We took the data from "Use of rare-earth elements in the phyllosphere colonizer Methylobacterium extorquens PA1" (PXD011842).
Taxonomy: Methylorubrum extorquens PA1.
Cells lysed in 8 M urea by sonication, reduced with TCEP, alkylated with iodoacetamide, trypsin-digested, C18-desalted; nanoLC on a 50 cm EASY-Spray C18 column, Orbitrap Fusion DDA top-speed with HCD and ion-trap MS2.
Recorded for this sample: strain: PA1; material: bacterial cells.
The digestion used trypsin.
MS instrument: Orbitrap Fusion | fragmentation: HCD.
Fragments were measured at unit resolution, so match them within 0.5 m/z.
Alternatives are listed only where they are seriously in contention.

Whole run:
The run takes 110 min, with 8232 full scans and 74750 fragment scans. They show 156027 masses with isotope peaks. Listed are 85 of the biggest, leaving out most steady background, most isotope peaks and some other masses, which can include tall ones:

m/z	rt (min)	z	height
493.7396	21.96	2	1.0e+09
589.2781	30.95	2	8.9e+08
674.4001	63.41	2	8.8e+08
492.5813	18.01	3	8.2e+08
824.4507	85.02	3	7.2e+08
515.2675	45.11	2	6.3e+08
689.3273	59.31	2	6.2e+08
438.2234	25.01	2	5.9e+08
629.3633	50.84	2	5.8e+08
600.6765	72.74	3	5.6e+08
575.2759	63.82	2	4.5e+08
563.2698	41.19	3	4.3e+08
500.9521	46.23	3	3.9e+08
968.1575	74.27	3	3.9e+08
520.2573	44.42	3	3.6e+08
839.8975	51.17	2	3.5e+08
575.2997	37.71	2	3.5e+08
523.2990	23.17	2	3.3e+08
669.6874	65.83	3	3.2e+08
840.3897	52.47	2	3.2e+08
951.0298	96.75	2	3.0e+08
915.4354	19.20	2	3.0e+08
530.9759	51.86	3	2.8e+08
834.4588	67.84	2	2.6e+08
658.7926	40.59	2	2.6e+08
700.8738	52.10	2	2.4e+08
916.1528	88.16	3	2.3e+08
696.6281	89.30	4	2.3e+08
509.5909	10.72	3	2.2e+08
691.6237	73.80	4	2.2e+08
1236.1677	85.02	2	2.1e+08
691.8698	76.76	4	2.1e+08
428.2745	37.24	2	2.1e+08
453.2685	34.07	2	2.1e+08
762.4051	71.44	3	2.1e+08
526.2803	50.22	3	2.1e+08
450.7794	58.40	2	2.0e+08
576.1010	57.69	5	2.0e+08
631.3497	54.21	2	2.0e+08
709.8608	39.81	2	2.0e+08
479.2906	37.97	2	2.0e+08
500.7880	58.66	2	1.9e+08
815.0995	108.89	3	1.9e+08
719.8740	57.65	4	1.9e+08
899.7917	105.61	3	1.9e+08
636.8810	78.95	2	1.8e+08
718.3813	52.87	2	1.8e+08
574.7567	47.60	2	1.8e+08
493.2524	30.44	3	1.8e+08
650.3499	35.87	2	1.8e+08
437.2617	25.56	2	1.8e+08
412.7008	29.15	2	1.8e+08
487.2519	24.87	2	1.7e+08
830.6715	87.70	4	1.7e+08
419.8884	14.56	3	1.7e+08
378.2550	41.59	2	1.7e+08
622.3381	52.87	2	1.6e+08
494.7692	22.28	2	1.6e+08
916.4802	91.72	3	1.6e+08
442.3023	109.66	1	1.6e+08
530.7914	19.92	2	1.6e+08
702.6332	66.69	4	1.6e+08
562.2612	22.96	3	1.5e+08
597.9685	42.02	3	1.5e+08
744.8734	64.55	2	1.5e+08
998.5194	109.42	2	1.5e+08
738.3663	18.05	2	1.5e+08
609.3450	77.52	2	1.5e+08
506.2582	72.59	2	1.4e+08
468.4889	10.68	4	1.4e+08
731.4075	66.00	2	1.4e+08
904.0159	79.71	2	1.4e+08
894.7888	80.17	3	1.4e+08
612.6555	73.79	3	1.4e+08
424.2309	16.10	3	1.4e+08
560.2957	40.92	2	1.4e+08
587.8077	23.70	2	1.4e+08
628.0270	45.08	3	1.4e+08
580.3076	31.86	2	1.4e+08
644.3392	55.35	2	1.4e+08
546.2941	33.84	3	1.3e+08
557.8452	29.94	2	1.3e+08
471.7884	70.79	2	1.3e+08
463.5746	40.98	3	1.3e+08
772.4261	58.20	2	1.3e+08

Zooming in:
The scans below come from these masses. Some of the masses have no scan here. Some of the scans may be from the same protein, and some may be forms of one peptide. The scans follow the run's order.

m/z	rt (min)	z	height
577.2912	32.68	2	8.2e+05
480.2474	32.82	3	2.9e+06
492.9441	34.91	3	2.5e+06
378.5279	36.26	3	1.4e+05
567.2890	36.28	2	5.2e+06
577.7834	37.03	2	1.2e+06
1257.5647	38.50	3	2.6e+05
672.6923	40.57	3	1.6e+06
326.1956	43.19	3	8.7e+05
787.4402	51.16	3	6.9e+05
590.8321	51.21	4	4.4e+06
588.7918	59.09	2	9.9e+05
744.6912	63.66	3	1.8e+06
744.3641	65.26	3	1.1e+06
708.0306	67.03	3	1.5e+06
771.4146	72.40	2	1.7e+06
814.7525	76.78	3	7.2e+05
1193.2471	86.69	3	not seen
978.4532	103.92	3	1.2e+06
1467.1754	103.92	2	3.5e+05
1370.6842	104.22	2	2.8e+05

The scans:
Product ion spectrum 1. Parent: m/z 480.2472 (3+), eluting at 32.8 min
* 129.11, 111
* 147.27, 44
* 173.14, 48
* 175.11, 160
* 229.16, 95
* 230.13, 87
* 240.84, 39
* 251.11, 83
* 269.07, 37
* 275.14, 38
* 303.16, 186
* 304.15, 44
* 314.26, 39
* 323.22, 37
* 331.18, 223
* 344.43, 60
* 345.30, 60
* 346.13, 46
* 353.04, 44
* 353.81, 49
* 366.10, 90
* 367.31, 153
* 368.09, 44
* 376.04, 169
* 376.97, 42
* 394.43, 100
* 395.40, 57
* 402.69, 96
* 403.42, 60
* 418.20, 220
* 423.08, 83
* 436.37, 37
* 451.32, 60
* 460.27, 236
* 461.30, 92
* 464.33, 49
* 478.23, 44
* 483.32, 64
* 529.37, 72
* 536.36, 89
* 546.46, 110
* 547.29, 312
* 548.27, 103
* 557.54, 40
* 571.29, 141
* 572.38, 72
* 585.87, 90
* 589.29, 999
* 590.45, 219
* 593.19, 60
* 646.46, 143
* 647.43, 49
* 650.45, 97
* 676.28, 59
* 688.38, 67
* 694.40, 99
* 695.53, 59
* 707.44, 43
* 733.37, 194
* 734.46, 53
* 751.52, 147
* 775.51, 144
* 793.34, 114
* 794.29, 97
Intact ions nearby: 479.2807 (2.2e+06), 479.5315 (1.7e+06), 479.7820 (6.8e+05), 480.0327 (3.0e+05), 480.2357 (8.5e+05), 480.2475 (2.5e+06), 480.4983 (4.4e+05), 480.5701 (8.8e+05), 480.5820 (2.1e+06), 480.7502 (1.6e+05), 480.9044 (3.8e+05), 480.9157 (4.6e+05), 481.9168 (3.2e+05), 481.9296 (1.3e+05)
Leading candidate: LHDIGNTVEEGVR [99%]
From: Orotidine 5'-phosphate decarboxylase (pyrF, A0A2N9AUU1, Methylorubrum extorquens)
Explained peaks:
mz,ion
175.11,y1
331.18,y3
460.27,y4
589.29,y5
688.38,y6
251.11,b2
366.10,b3
536.36,b5
650.45,b6
751.52,b7
571.29,y5-H2O
733.37,b7-H2O
367.31,b7-H2O 2+
451.32,a4
572.38,y5-H2O M+1
590.45,y5 M+1
734.46,b7-H2O M+1

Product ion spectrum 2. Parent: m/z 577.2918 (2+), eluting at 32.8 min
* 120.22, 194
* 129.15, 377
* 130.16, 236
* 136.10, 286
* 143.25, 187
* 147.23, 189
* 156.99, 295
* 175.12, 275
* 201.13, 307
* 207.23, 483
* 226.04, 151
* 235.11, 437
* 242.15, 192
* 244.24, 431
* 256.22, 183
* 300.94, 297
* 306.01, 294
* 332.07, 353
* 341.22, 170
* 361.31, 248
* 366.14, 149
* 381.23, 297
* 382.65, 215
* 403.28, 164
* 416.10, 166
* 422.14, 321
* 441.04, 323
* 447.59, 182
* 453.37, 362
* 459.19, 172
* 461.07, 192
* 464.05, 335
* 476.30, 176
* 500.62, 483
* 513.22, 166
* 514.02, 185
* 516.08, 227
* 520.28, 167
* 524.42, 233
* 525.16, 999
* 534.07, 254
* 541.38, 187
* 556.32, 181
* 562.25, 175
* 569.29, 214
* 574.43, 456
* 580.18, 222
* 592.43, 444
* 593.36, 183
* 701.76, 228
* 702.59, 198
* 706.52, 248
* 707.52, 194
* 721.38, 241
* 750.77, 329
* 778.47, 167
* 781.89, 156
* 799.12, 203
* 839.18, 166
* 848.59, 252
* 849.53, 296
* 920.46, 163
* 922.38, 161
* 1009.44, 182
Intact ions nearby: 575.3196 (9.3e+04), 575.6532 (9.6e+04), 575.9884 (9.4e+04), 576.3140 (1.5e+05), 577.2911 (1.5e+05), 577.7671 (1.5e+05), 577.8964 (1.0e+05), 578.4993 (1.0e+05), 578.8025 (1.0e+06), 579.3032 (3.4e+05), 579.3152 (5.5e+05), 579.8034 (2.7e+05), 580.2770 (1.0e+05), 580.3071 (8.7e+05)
Leading candidate: AYAAANGAAFAR [75%]; another sequence or form [25%]
From: Orotidine 5'-phosphate decarboxylase (pyrF, A0A2N9AUU1, Methylorubrum extorquens), if the peptide is right
Explained peaks:
mz,ion
175.12,y1
464.05,y4
592.43,y6
706.52,y7
848.59,y9
235.11,b2
306.01,b3
562.25,b6
207.23,a2
120.22,immonium F
136.10,immonium Y
593.36,y6 M+1

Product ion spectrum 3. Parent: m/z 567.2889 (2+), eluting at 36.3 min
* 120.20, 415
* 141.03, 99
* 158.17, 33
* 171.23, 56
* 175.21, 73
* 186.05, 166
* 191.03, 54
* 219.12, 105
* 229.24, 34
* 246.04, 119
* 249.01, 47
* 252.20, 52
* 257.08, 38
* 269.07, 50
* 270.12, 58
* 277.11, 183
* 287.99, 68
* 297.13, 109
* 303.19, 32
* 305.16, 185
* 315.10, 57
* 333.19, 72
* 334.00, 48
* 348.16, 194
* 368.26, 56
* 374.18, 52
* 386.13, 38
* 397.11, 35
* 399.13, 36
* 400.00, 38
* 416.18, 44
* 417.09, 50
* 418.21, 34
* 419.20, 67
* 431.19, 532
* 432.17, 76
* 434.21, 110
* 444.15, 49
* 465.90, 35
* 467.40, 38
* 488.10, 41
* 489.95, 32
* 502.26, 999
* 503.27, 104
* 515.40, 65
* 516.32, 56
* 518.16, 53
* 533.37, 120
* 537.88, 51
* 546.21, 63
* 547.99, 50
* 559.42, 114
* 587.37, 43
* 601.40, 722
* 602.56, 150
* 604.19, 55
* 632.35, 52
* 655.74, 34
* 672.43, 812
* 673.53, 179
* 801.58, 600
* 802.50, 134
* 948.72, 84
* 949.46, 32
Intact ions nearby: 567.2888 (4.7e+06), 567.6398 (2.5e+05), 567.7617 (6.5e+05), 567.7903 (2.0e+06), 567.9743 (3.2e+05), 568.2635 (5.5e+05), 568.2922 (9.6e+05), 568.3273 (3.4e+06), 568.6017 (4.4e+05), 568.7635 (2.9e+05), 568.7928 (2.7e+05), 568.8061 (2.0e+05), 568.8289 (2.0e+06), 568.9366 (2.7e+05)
Leading candidate: GGAFEAVAGQAR [99%]
From: Orotidine 5'-phosphate decarboxylase (pyrF, A0A2N9AUU1, Methylorubrum extorquens)
Explained peaks:
mz,ion
175.21,y1
246.04,y2
374.18,y3
431.19,y4
502.26,y5
601.40,y6
672.43,y7
801.58,y8
948.72,y9
186.05,b3
333.19,b4
533.37,b6
632.35,b7
229.24,y2-NH3
315.10,b4-H2O
444.15,b5-H2O
515.40,b6-H2O
305.16,a4
434.21,a5
120.20,immonium F
432.17,y4 M+1
503.27,y5 M+1
602.56,y6 M+1
673.53,y7 M+1
802.50,y8 M+1

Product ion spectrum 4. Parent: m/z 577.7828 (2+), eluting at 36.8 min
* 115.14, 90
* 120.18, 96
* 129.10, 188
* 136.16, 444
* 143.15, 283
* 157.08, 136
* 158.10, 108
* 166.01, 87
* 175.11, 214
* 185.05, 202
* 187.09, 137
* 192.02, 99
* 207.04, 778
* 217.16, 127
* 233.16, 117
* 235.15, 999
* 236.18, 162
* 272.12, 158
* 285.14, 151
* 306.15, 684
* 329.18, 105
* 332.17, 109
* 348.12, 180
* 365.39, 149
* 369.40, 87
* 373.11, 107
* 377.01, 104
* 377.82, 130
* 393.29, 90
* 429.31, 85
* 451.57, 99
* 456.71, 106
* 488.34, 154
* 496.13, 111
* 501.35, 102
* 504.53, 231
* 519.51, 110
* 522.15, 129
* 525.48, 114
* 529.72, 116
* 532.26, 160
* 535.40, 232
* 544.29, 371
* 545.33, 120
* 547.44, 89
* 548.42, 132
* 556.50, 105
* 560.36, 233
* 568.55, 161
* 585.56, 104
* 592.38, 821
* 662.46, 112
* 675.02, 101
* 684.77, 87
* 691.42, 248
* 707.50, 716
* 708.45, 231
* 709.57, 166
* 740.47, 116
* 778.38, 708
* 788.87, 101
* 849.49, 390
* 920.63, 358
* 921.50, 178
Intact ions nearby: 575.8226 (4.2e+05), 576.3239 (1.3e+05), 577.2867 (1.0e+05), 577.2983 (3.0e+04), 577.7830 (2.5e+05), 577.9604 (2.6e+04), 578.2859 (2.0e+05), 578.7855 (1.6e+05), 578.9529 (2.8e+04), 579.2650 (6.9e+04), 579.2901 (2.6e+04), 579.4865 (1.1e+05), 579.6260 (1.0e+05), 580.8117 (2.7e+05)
Leading candidate: AYAAAN(deam)GAAFAR [99%]
From: Orotidine 5'-phosphate decarboxylase (pyrF, A0A2N9AUU1, Methylorubrum extorquens)
Explained peaks:
mz,ion
175.11,y1
393.29,y3
535.40,y5
592.38,y6
707.50,y7
778.38,y8
849.49,y9
920.63,y10
235.15,b2
306.15,b3
691.42,b8
157.08,y1-H2O
217.16,b2-H2O
207.04,a2
120.18,immonium F
136.16,immonium Y
708.45,y7 M+1
921.50,y10 M+1

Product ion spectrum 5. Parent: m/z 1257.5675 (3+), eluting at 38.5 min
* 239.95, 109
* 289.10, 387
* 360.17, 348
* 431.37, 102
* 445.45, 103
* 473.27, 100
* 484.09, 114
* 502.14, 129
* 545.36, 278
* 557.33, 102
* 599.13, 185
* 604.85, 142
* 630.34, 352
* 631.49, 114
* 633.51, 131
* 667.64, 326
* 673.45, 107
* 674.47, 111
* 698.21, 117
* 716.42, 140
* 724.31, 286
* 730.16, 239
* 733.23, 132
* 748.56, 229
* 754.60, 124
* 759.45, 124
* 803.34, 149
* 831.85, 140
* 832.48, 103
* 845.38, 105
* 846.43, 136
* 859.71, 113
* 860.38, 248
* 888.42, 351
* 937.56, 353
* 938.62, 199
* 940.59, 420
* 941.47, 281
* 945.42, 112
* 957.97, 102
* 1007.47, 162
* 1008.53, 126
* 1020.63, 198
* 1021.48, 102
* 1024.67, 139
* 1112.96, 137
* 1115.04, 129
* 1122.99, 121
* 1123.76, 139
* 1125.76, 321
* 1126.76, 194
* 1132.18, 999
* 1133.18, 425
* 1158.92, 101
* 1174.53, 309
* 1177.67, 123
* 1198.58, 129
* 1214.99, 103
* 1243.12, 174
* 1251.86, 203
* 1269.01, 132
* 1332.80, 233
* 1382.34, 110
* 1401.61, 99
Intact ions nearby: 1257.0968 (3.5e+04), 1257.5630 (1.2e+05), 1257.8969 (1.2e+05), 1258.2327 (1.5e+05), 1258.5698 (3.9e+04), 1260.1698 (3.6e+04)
Leading candidate: none found

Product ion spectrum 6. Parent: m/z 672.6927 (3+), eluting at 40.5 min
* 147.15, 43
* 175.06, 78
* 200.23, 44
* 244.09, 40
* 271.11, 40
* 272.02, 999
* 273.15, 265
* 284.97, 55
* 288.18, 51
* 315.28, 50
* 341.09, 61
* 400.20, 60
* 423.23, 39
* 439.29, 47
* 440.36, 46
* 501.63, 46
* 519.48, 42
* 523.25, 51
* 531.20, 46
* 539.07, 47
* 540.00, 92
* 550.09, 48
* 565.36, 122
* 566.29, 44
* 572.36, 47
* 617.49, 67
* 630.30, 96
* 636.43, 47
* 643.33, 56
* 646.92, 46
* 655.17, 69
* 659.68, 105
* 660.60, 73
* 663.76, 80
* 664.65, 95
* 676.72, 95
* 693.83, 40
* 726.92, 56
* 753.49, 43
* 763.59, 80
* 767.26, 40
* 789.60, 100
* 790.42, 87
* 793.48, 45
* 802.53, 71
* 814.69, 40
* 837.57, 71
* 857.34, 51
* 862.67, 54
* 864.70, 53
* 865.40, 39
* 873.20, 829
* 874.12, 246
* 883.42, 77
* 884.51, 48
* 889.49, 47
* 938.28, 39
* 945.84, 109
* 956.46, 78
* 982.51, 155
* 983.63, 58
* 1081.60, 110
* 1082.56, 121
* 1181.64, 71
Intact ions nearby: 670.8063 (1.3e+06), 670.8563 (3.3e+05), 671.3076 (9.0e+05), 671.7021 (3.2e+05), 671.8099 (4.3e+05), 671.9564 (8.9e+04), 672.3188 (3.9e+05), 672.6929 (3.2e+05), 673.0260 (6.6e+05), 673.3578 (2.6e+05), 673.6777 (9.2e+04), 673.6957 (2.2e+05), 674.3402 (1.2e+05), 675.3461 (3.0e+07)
Leading candidate: AAGIDHVVVGRPITGADDPR [90%]
From: a variant or close relative of Orotidine 5'-phosphate decarboxylase (pyrF, A0A2N9AUU1, Methylorubrum extorquens)
Explained peaks:
mz,ion
175.06,y1
272.02,y2
630.30,y6
676.72,y13 2+
200.23,b3
565.36,b6
763.59,b8
862.67,b9
873.20,b18 2+
566.29,b6 M+1

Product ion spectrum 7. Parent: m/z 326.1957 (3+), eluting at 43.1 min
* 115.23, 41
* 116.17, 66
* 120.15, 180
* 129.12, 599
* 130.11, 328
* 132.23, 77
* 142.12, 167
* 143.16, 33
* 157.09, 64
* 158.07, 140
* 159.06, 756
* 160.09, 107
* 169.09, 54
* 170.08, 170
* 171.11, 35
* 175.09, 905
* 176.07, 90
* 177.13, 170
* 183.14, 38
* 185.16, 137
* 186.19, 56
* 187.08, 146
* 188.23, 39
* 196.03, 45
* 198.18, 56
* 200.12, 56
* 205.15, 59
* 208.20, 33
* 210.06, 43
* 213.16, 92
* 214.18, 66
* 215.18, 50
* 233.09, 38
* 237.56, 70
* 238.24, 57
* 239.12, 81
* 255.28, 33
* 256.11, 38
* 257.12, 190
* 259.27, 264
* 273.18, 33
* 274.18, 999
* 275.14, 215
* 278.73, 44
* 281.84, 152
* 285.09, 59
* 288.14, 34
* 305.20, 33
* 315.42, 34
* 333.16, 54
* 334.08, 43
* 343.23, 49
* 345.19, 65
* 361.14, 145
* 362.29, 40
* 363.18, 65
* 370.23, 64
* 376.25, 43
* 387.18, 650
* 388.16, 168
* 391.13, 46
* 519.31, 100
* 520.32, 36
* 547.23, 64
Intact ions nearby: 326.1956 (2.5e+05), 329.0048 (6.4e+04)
Leading candidate: AKGFWIVR [95%]
From: Orotidine 5'-phosphate decarboxylase (pyrF, A0A2N9AUU1, Methylorubrum extorquens)
Explained peaks:
mz,ion
175.09,y1
274.18,y2
387.18,y3
361.14,y5 2+
200.12,b2
257.12,b3
129.12,b3 2+
158.07,y1-NH3
239.12,b3-H2O
120.15,immonium F
159.06,immonium W
388.16,y3 M+1

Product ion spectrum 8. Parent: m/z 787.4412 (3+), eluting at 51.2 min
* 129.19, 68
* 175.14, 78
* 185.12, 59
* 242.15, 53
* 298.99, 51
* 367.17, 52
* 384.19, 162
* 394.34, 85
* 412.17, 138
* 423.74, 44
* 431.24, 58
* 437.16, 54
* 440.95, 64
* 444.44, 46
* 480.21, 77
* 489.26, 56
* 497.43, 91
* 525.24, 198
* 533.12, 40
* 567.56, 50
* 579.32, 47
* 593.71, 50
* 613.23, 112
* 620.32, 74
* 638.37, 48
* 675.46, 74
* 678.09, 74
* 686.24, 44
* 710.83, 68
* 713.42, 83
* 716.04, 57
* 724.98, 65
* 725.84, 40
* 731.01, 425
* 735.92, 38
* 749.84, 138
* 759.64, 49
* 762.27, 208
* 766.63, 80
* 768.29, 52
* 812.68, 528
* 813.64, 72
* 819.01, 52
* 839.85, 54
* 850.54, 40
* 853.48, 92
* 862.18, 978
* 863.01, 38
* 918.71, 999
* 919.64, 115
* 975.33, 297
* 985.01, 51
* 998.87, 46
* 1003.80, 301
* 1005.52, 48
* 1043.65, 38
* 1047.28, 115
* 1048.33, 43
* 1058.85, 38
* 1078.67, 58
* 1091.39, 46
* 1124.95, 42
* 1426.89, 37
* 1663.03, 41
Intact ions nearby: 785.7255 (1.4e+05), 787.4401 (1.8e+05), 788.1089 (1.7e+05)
Leading candidate: IGPSGLIVTPGIRPAGAEAGDQKR [90%]
From: Orotidine 5'-phosphate decarboxylase (pyrF, A0A2N9AUU1, Methylorubrum extorquens)
Explained peaks:
mz,ion
175.14,y1
431.24,y3
713.42,y14 2+
762.27,y15 2+
812.68,y16 2+
862.18,y17 2+
918.71,y18 2+
975.33,y19 2+
1003.80,y20 2+
1047.28,y21 2+
731.01,y22 3+
749.84,y23 3+
412.17,b5
525.24,b6
638.37,b7
394.34,b5-H2O
620.32,b7-H2O
384.19,a5

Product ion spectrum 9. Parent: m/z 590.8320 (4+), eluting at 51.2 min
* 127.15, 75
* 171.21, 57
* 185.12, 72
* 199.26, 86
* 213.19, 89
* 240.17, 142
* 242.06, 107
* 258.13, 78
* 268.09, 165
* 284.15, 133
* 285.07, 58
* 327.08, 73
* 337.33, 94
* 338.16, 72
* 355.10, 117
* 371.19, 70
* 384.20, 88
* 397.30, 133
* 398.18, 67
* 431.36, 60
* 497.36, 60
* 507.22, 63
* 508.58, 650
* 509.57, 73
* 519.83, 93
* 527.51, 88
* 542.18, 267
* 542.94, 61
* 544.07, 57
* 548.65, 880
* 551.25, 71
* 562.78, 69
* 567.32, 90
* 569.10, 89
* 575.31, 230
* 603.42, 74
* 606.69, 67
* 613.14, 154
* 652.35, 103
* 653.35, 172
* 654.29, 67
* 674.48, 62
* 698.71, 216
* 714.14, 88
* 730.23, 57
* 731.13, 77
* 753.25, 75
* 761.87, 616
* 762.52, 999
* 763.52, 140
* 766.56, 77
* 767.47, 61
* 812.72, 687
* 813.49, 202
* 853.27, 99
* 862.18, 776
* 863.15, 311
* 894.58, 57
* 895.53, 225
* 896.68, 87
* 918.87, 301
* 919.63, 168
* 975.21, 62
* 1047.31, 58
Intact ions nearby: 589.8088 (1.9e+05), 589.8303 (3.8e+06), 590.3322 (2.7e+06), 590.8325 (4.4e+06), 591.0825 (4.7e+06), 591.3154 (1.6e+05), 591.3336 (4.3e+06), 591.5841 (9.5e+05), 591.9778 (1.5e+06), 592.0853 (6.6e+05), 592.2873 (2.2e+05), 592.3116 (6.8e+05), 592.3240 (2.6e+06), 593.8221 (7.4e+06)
The same neutral mass as scan 8, at another charge and at about the same time. The peaks in common include scan 8's y3, y15 2+, y16 2+, y17 2+, y18 2+, y19 2+ and y21 2+.
Leading candidate: IGPSGLIVTPGIRPAGAEAGDQKR [90%]
From: Orotidine 5'-phosphate decarboxylase (pyrF, A0A2N9AUU1, Methylorubrum extorquens)
Explained peaks:
mz,ion
431.36,y3
603.42,y5
674.48,y6
761.87,y15 2+
508.58,y15 3+
812.72,y16 2+
542.18,y16 3+
862.18,y17 2+
575.31,y17 3+
918.87,y18 2+
975.21,y19 2+
1047.31,y21 2+
698.71,y21 3+
171.21,b2
268.09,b3
355.10,b4
507.22,b6-H2O
240.17,a3
384.20,a5

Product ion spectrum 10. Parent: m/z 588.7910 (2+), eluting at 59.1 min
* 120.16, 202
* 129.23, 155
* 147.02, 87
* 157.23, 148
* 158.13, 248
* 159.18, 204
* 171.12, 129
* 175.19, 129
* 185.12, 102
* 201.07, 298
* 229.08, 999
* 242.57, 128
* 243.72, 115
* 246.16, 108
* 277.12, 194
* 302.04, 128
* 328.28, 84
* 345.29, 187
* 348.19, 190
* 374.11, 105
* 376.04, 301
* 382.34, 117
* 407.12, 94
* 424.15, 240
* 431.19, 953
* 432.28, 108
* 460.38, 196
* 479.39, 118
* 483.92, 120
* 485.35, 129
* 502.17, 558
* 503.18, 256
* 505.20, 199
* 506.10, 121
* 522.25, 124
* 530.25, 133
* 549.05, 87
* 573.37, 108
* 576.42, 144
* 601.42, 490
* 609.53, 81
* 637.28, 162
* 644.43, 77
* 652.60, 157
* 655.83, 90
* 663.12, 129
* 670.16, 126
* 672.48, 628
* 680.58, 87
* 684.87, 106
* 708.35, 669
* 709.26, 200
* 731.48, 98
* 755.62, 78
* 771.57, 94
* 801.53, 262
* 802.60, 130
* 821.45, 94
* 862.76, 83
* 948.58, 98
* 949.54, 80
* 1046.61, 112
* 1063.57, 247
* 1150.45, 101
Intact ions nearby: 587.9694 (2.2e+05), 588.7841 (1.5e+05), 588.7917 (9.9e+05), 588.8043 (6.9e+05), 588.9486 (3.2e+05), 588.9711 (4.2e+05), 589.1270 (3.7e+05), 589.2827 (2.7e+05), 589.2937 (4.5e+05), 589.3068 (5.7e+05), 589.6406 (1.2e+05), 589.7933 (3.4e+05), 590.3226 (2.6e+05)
Against scan 3, this peptide measures about 43.00 Da heavier. The peaks in common include that scan's y2, y3, y4, y5, y6, y7, y8 and y9. Shifted by that mass: that scan's b3 to 229.08, b4 to 376.04, b6 to 576.42.
Leading candidate: (carb)-GGAFEAVAGQAR [90%]
From: Orotidine 5'-phosphate decarboxylase (pyrF, A0A2N9AUU1, Methylorubrum extorquens)
Explained peaks:
mz,ion
175.19,y1
246.16,y2
374.11,y3
431.19,y4
502.17,y5
601.42,y6
672.48,y7
801.53,y8
948.58,y9
158.13,b2
229.08,b3
376.04,b4
505.20,b5
576.42,b6
201.07,a3
348.19,a4
120.16,immonium F
432.28,y4 M+1
503.18,y5 M+1
802.60,y8 M+1

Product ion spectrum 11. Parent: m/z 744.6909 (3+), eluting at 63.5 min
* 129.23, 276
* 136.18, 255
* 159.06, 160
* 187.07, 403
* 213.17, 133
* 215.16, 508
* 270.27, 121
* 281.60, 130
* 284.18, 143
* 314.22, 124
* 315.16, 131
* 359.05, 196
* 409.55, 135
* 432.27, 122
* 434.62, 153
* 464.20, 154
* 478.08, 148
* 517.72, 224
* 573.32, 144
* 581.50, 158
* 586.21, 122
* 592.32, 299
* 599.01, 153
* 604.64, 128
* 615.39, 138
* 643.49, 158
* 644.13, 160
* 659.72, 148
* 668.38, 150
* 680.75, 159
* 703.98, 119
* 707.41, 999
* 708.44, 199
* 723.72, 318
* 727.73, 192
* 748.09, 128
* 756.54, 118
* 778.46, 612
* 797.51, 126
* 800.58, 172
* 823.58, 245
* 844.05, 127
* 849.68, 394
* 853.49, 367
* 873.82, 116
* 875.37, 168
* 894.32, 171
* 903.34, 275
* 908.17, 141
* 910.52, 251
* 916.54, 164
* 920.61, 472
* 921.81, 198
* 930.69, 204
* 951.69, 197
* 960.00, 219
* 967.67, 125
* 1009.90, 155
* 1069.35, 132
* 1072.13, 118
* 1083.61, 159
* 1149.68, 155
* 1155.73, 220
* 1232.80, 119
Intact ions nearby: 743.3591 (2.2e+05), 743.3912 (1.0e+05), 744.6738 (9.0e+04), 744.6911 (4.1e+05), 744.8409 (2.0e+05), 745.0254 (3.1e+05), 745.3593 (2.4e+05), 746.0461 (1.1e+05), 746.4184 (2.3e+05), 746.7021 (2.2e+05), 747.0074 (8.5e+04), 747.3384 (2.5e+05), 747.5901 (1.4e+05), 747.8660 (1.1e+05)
Relative to scan 4, the neutral mass is about 1077.50 Da heavier. The peaks in common include scan 4's y6, y7 and y8.
Leading candidate: VDVSDAEAYKAYAAAN(deam)GAAFAR [98%]
From: Orotidine 5'-phosphate decarboxylase (pyrF, A0A2N9AUU1, Methylorubrum extorquens)
Explained peaks:
mz,ion
464.20,y4
592.32,y6
707.41,y7
778.46,y8
1083.61,y11
723.72,y14 2+
823.58,y16 2+
573.32,y17 3+
916.54,y18 2+
960.00,y19 2+
215.16,b2
314.22,b3
1149.68,b11
849.68,b17 2+
187.07,a2
920.61,y10 or b19 2+
136.18,immonium Y
708.44,y7 M+1

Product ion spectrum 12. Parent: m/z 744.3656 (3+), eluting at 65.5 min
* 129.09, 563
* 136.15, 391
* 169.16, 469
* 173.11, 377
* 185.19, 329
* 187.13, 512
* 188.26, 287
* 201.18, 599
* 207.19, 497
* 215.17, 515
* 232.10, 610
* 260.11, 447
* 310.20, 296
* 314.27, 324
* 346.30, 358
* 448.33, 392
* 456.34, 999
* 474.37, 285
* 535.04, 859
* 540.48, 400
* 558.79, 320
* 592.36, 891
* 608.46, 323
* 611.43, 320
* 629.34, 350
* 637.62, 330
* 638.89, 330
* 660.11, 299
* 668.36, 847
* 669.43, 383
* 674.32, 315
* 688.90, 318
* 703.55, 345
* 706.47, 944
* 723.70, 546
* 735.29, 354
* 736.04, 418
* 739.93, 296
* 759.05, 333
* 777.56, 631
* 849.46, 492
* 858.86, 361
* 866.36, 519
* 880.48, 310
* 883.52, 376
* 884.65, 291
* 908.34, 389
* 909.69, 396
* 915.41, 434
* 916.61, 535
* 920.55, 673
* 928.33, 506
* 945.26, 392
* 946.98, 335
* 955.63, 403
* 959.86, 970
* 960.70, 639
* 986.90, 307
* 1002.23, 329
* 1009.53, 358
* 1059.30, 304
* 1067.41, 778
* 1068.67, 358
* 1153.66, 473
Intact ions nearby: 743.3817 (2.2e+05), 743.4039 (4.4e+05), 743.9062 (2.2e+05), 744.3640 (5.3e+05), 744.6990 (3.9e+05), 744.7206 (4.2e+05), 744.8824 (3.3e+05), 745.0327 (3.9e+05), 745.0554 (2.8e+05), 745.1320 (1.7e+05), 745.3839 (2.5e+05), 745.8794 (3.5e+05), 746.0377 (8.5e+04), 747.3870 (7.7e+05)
Against scan 11, this peptide measures about 0.98 Da lighter. Shared peaks include scan 11's b2, b3, y6 and y19 2+.
Leading candidate: VDVSDAEAYKAYAAANGAAFAR [90%]
From: Orotidine 5'-phosphate decarboxylase (pyrF, A0A2N9AUU1, Methylorubrum extorquens)
Explained peaks:
mz,ion
592.36,y6
706.47,y7
777.56,y8
1153.66,y12
959.86,y19 2+
215.17,b2
314.27,b3
187.13,a2
136.15,immonium Y

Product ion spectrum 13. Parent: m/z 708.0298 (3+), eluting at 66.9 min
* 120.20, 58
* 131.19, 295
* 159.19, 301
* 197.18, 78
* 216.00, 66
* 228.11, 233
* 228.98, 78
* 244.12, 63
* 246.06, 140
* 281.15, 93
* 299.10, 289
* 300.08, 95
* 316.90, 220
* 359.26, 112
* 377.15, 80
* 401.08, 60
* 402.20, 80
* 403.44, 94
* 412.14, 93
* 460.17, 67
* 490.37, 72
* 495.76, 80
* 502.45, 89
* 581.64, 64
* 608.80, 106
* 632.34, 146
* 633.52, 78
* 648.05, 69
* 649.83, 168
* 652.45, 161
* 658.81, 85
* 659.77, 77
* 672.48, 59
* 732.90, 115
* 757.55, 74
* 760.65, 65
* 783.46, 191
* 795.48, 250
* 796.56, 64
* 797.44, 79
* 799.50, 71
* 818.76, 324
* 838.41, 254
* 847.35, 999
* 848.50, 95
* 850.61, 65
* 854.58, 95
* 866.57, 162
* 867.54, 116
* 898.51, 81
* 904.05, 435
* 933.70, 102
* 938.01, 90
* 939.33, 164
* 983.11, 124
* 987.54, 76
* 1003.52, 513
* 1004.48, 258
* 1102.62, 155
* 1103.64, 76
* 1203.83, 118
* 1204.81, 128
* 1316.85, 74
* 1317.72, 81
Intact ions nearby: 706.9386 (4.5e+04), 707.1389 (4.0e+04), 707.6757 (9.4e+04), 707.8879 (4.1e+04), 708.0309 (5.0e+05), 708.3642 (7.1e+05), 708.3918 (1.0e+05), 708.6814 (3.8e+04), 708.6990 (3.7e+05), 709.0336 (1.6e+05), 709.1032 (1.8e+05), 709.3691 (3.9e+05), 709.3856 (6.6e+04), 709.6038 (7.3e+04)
Leading candidate: SASALGATFLTVHAYPQTMR [99%]
From: Orotidine 5'-phosphate decarboxylase (pyrF, A0A2N9AUU1, Methylorubrum extorquens)
Explained peaks:
mz,ion
632.34,y5
316.90,y5 2+
795.48,y6
866.57,y7
1003.52,y8
1102.62,y9
1316.85,y11
658.81,y11 2+
818.76,y14 2+
847.35,y15 2+
939.33,y17 2+
159.19,b2
246.06,b3
460.17,b10 2+
228.11,b3-H2O
131.19,a2
120.20,immonium F
633.52,y5 M+1
796.56,y6 M+1
867.54,y7 M+1
1004.48,y8 M+1
1103.64,y9 M+1

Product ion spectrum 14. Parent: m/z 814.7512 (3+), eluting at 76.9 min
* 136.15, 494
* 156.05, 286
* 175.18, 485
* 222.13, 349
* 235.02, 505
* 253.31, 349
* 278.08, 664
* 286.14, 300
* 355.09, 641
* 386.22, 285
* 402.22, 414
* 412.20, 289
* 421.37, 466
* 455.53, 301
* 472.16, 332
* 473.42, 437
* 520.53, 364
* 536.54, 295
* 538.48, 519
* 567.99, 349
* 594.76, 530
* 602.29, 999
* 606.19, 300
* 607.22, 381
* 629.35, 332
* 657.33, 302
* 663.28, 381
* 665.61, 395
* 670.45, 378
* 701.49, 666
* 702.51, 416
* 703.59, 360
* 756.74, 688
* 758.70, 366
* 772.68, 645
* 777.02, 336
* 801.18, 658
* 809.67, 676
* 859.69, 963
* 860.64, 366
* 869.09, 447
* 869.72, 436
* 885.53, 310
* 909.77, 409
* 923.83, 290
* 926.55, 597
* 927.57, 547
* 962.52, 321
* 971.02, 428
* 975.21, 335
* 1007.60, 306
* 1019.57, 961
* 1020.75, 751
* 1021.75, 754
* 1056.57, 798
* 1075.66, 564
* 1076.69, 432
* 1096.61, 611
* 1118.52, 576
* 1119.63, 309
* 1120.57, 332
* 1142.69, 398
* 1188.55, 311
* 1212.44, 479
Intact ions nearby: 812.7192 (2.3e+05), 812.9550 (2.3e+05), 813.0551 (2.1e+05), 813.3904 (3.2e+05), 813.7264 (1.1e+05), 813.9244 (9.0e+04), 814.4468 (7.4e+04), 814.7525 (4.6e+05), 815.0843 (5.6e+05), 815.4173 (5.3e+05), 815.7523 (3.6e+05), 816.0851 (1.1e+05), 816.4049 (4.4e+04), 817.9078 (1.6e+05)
Leading candidate: RAEQAAEIGIDGIVC(cam)SAVEAGAVR [99%]
From: Orotidine 5'-phosphate decarboxylase (pyrF, A0A2N9AUU1, Methylorubrum extorquens)
Explained peaks:
mz,ion
175.18,y1
402.22,y4
473.42,y5
602.29,y6
701.49,y7
772.68,y8
859.69,y9
1019.57,y10
1118.52,y11
926.55,b9
520.53,b10 2+
663.28,b13 2+
860.64,y9 M+1
1020.75,y10 M+1
1119.63,y11 M+1

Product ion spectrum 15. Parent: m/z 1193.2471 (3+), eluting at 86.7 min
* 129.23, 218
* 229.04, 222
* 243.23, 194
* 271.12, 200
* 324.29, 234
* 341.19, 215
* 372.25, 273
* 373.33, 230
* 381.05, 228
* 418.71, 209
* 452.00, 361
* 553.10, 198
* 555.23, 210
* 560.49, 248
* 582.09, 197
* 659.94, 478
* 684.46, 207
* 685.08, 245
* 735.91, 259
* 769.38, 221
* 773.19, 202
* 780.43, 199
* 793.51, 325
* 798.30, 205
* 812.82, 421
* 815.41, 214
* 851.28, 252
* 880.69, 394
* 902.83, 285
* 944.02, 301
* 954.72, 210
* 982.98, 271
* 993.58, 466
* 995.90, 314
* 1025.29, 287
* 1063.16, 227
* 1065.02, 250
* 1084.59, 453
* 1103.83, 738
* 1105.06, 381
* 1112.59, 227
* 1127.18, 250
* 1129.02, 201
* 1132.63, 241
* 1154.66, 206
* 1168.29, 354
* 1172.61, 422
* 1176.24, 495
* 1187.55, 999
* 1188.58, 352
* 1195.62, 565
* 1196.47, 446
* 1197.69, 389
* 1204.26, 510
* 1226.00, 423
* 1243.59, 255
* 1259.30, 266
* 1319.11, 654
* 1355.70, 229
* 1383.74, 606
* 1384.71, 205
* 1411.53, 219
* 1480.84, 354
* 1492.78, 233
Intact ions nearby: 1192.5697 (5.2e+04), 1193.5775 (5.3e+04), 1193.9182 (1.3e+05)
Leading candidate: no peptide assigned

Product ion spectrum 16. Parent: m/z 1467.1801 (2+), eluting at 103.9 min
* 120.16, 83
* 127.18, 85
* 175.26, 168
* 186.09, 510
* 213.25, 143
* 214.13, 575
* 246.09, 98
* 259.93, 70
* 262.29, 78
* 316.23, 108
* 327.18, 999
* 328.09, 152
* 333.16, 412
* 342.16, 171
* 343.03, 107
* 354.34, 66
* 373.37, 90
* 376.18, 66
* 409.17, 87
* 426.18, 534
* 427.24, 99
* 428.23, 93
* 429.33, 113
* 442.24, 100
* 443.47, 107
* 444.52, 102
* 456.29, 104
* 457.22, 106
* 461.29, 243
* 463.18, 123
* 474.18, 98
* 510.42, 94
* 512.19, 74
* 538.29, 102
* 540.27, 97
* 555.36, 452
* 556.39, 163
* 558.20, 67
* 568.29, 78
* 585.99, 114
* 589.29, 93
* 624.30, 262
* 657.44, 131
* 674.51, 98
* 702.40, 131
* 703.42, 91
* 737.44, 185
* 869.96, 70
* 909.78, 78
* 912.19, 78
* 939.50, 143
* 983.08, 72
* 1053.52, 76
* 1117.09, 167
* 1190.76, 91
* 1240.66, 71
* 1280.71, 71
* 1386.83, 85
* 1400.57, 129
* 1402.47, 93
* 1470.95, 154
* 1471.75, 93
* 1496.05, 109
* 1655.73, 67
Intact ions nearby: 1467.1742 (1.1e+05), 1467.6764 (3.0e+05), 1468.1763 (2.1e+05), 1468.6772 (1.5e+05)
Leading candidate: NVIVEFPSYDDALAC(cam)WNSDLYQSAR [99%]
From: Orotidine 5'-phosphate decarboxylase (pyrF, A0A2N9AUU1, Methylorubrum extorquens)
Explained peaks:
mz,ion
175.26,y1
246.09,y2
333.16,y3
461.29,y4
624.30,y5
737.44,y6
939.50,y8
1053.52,y9
214.13,b2
327.18,b3
426.18,b4
555.36,b5
702.40,b6
316.23,y3-NH3
409.17,b4-NH3
538.29,b5-NH3
186.09,a2
674.51,a6
120.16,immonium F
427.24,b4 M+1
556.39,b5 M+1

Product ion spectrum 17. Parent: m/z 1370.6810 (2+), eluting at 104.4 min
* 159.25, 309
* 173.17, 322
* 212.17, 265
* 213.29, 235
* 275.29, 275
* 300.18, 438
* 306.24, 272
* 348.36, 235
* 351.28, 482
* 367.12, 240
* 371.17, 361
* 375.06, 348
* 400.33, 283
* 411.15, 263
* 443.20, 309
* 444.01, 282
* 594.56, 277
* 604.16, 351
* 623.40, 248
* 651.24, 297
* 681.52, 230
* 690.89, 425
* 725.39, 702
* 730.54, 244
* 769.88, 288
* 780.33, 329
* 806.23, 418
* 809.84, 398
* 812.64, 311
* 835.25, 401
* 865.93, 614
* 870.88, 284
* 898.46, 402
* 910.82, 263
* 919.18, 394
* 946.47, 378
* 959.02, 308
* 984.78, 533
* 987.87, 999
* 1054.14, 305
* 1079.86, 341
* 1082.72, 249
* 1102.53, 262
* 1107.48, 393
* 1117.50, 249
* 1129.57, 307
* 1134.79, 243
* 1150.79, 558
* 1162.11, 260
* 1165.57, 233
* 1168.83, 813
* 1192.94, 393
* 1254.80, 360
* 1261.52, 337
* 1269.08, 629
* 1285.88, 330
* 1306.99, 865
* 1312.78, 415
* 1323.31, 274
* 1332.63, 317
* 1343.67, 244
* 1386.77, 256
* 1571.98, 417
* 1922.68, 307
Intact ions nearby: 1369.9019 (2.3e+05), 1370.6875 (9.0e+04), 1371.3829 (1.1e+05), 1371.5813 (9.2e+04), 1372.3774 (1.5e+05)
Leading candidate: not identified

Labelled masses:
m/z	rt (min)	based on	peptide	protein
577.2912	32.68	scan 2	AYAAANGAAFAR (uncertain)	pyrF, if the peptide is right
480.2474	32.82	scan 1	LHDIGNTVEEGVR	pyrF
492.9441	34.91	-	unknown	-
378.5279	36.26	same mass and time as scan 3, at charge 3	GGAFEAVAGQAR	pyrF
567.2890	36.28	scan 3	GGAFEAVAGQAR	pyrF
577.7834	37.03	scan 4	AYAAAN(deam)GAAFAR	pyrF
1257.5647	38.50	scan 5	unknown	-
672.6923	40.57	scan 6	AAGIDHVVVGRPITGADDPR	a variant or close relative of pyrF
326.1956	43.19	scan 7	AKGFWIVR	pyrF
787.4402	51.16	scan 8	IGPSGLIVTPGIRPAGAEAGDQKR	pyrF
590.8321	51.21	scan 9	IGPSGLIVTPGIRPAGAEAGDQKR	pyrF
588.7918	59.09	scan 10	(carb)-GGAFEAVAGQAR	pyrF
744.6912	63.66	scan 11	VDVSDAEAYKAYAAAN(deam)GAAFAR	pyrF
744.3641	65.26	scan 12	VDVSDAEAYKAYAAANGAAFAR	pyrF
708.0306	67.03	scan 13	SASALGATFLTVHAYPQTMR	pyrF
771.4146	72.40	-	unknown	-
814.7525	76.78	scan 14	RAEQAAEIGIDGIVC(cam)SAVEAGAVR	pyrF
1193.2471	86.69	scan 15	unknown	-
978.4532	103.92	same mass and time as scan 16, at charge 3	NVIVEFPSYDDALAC(cam)WNSDLYQSAR	pyrF
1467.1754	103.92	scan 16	NVIVEFPSYDDALAC(cam)WNSDLYQSAR	pyrF
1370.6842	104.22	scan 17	unknown	-

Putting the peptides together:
- Scans 1, 3, 4, 6, 7, 8, 9, 10, 11, 12, 13, 14 and 16: 10 peptides of Orotidine 5'-phosphate decarboxylase (pyrF, A0A2N9AUU1, Methylorubrum extorquens) or of its close relatives. Scan 2 may belong here too.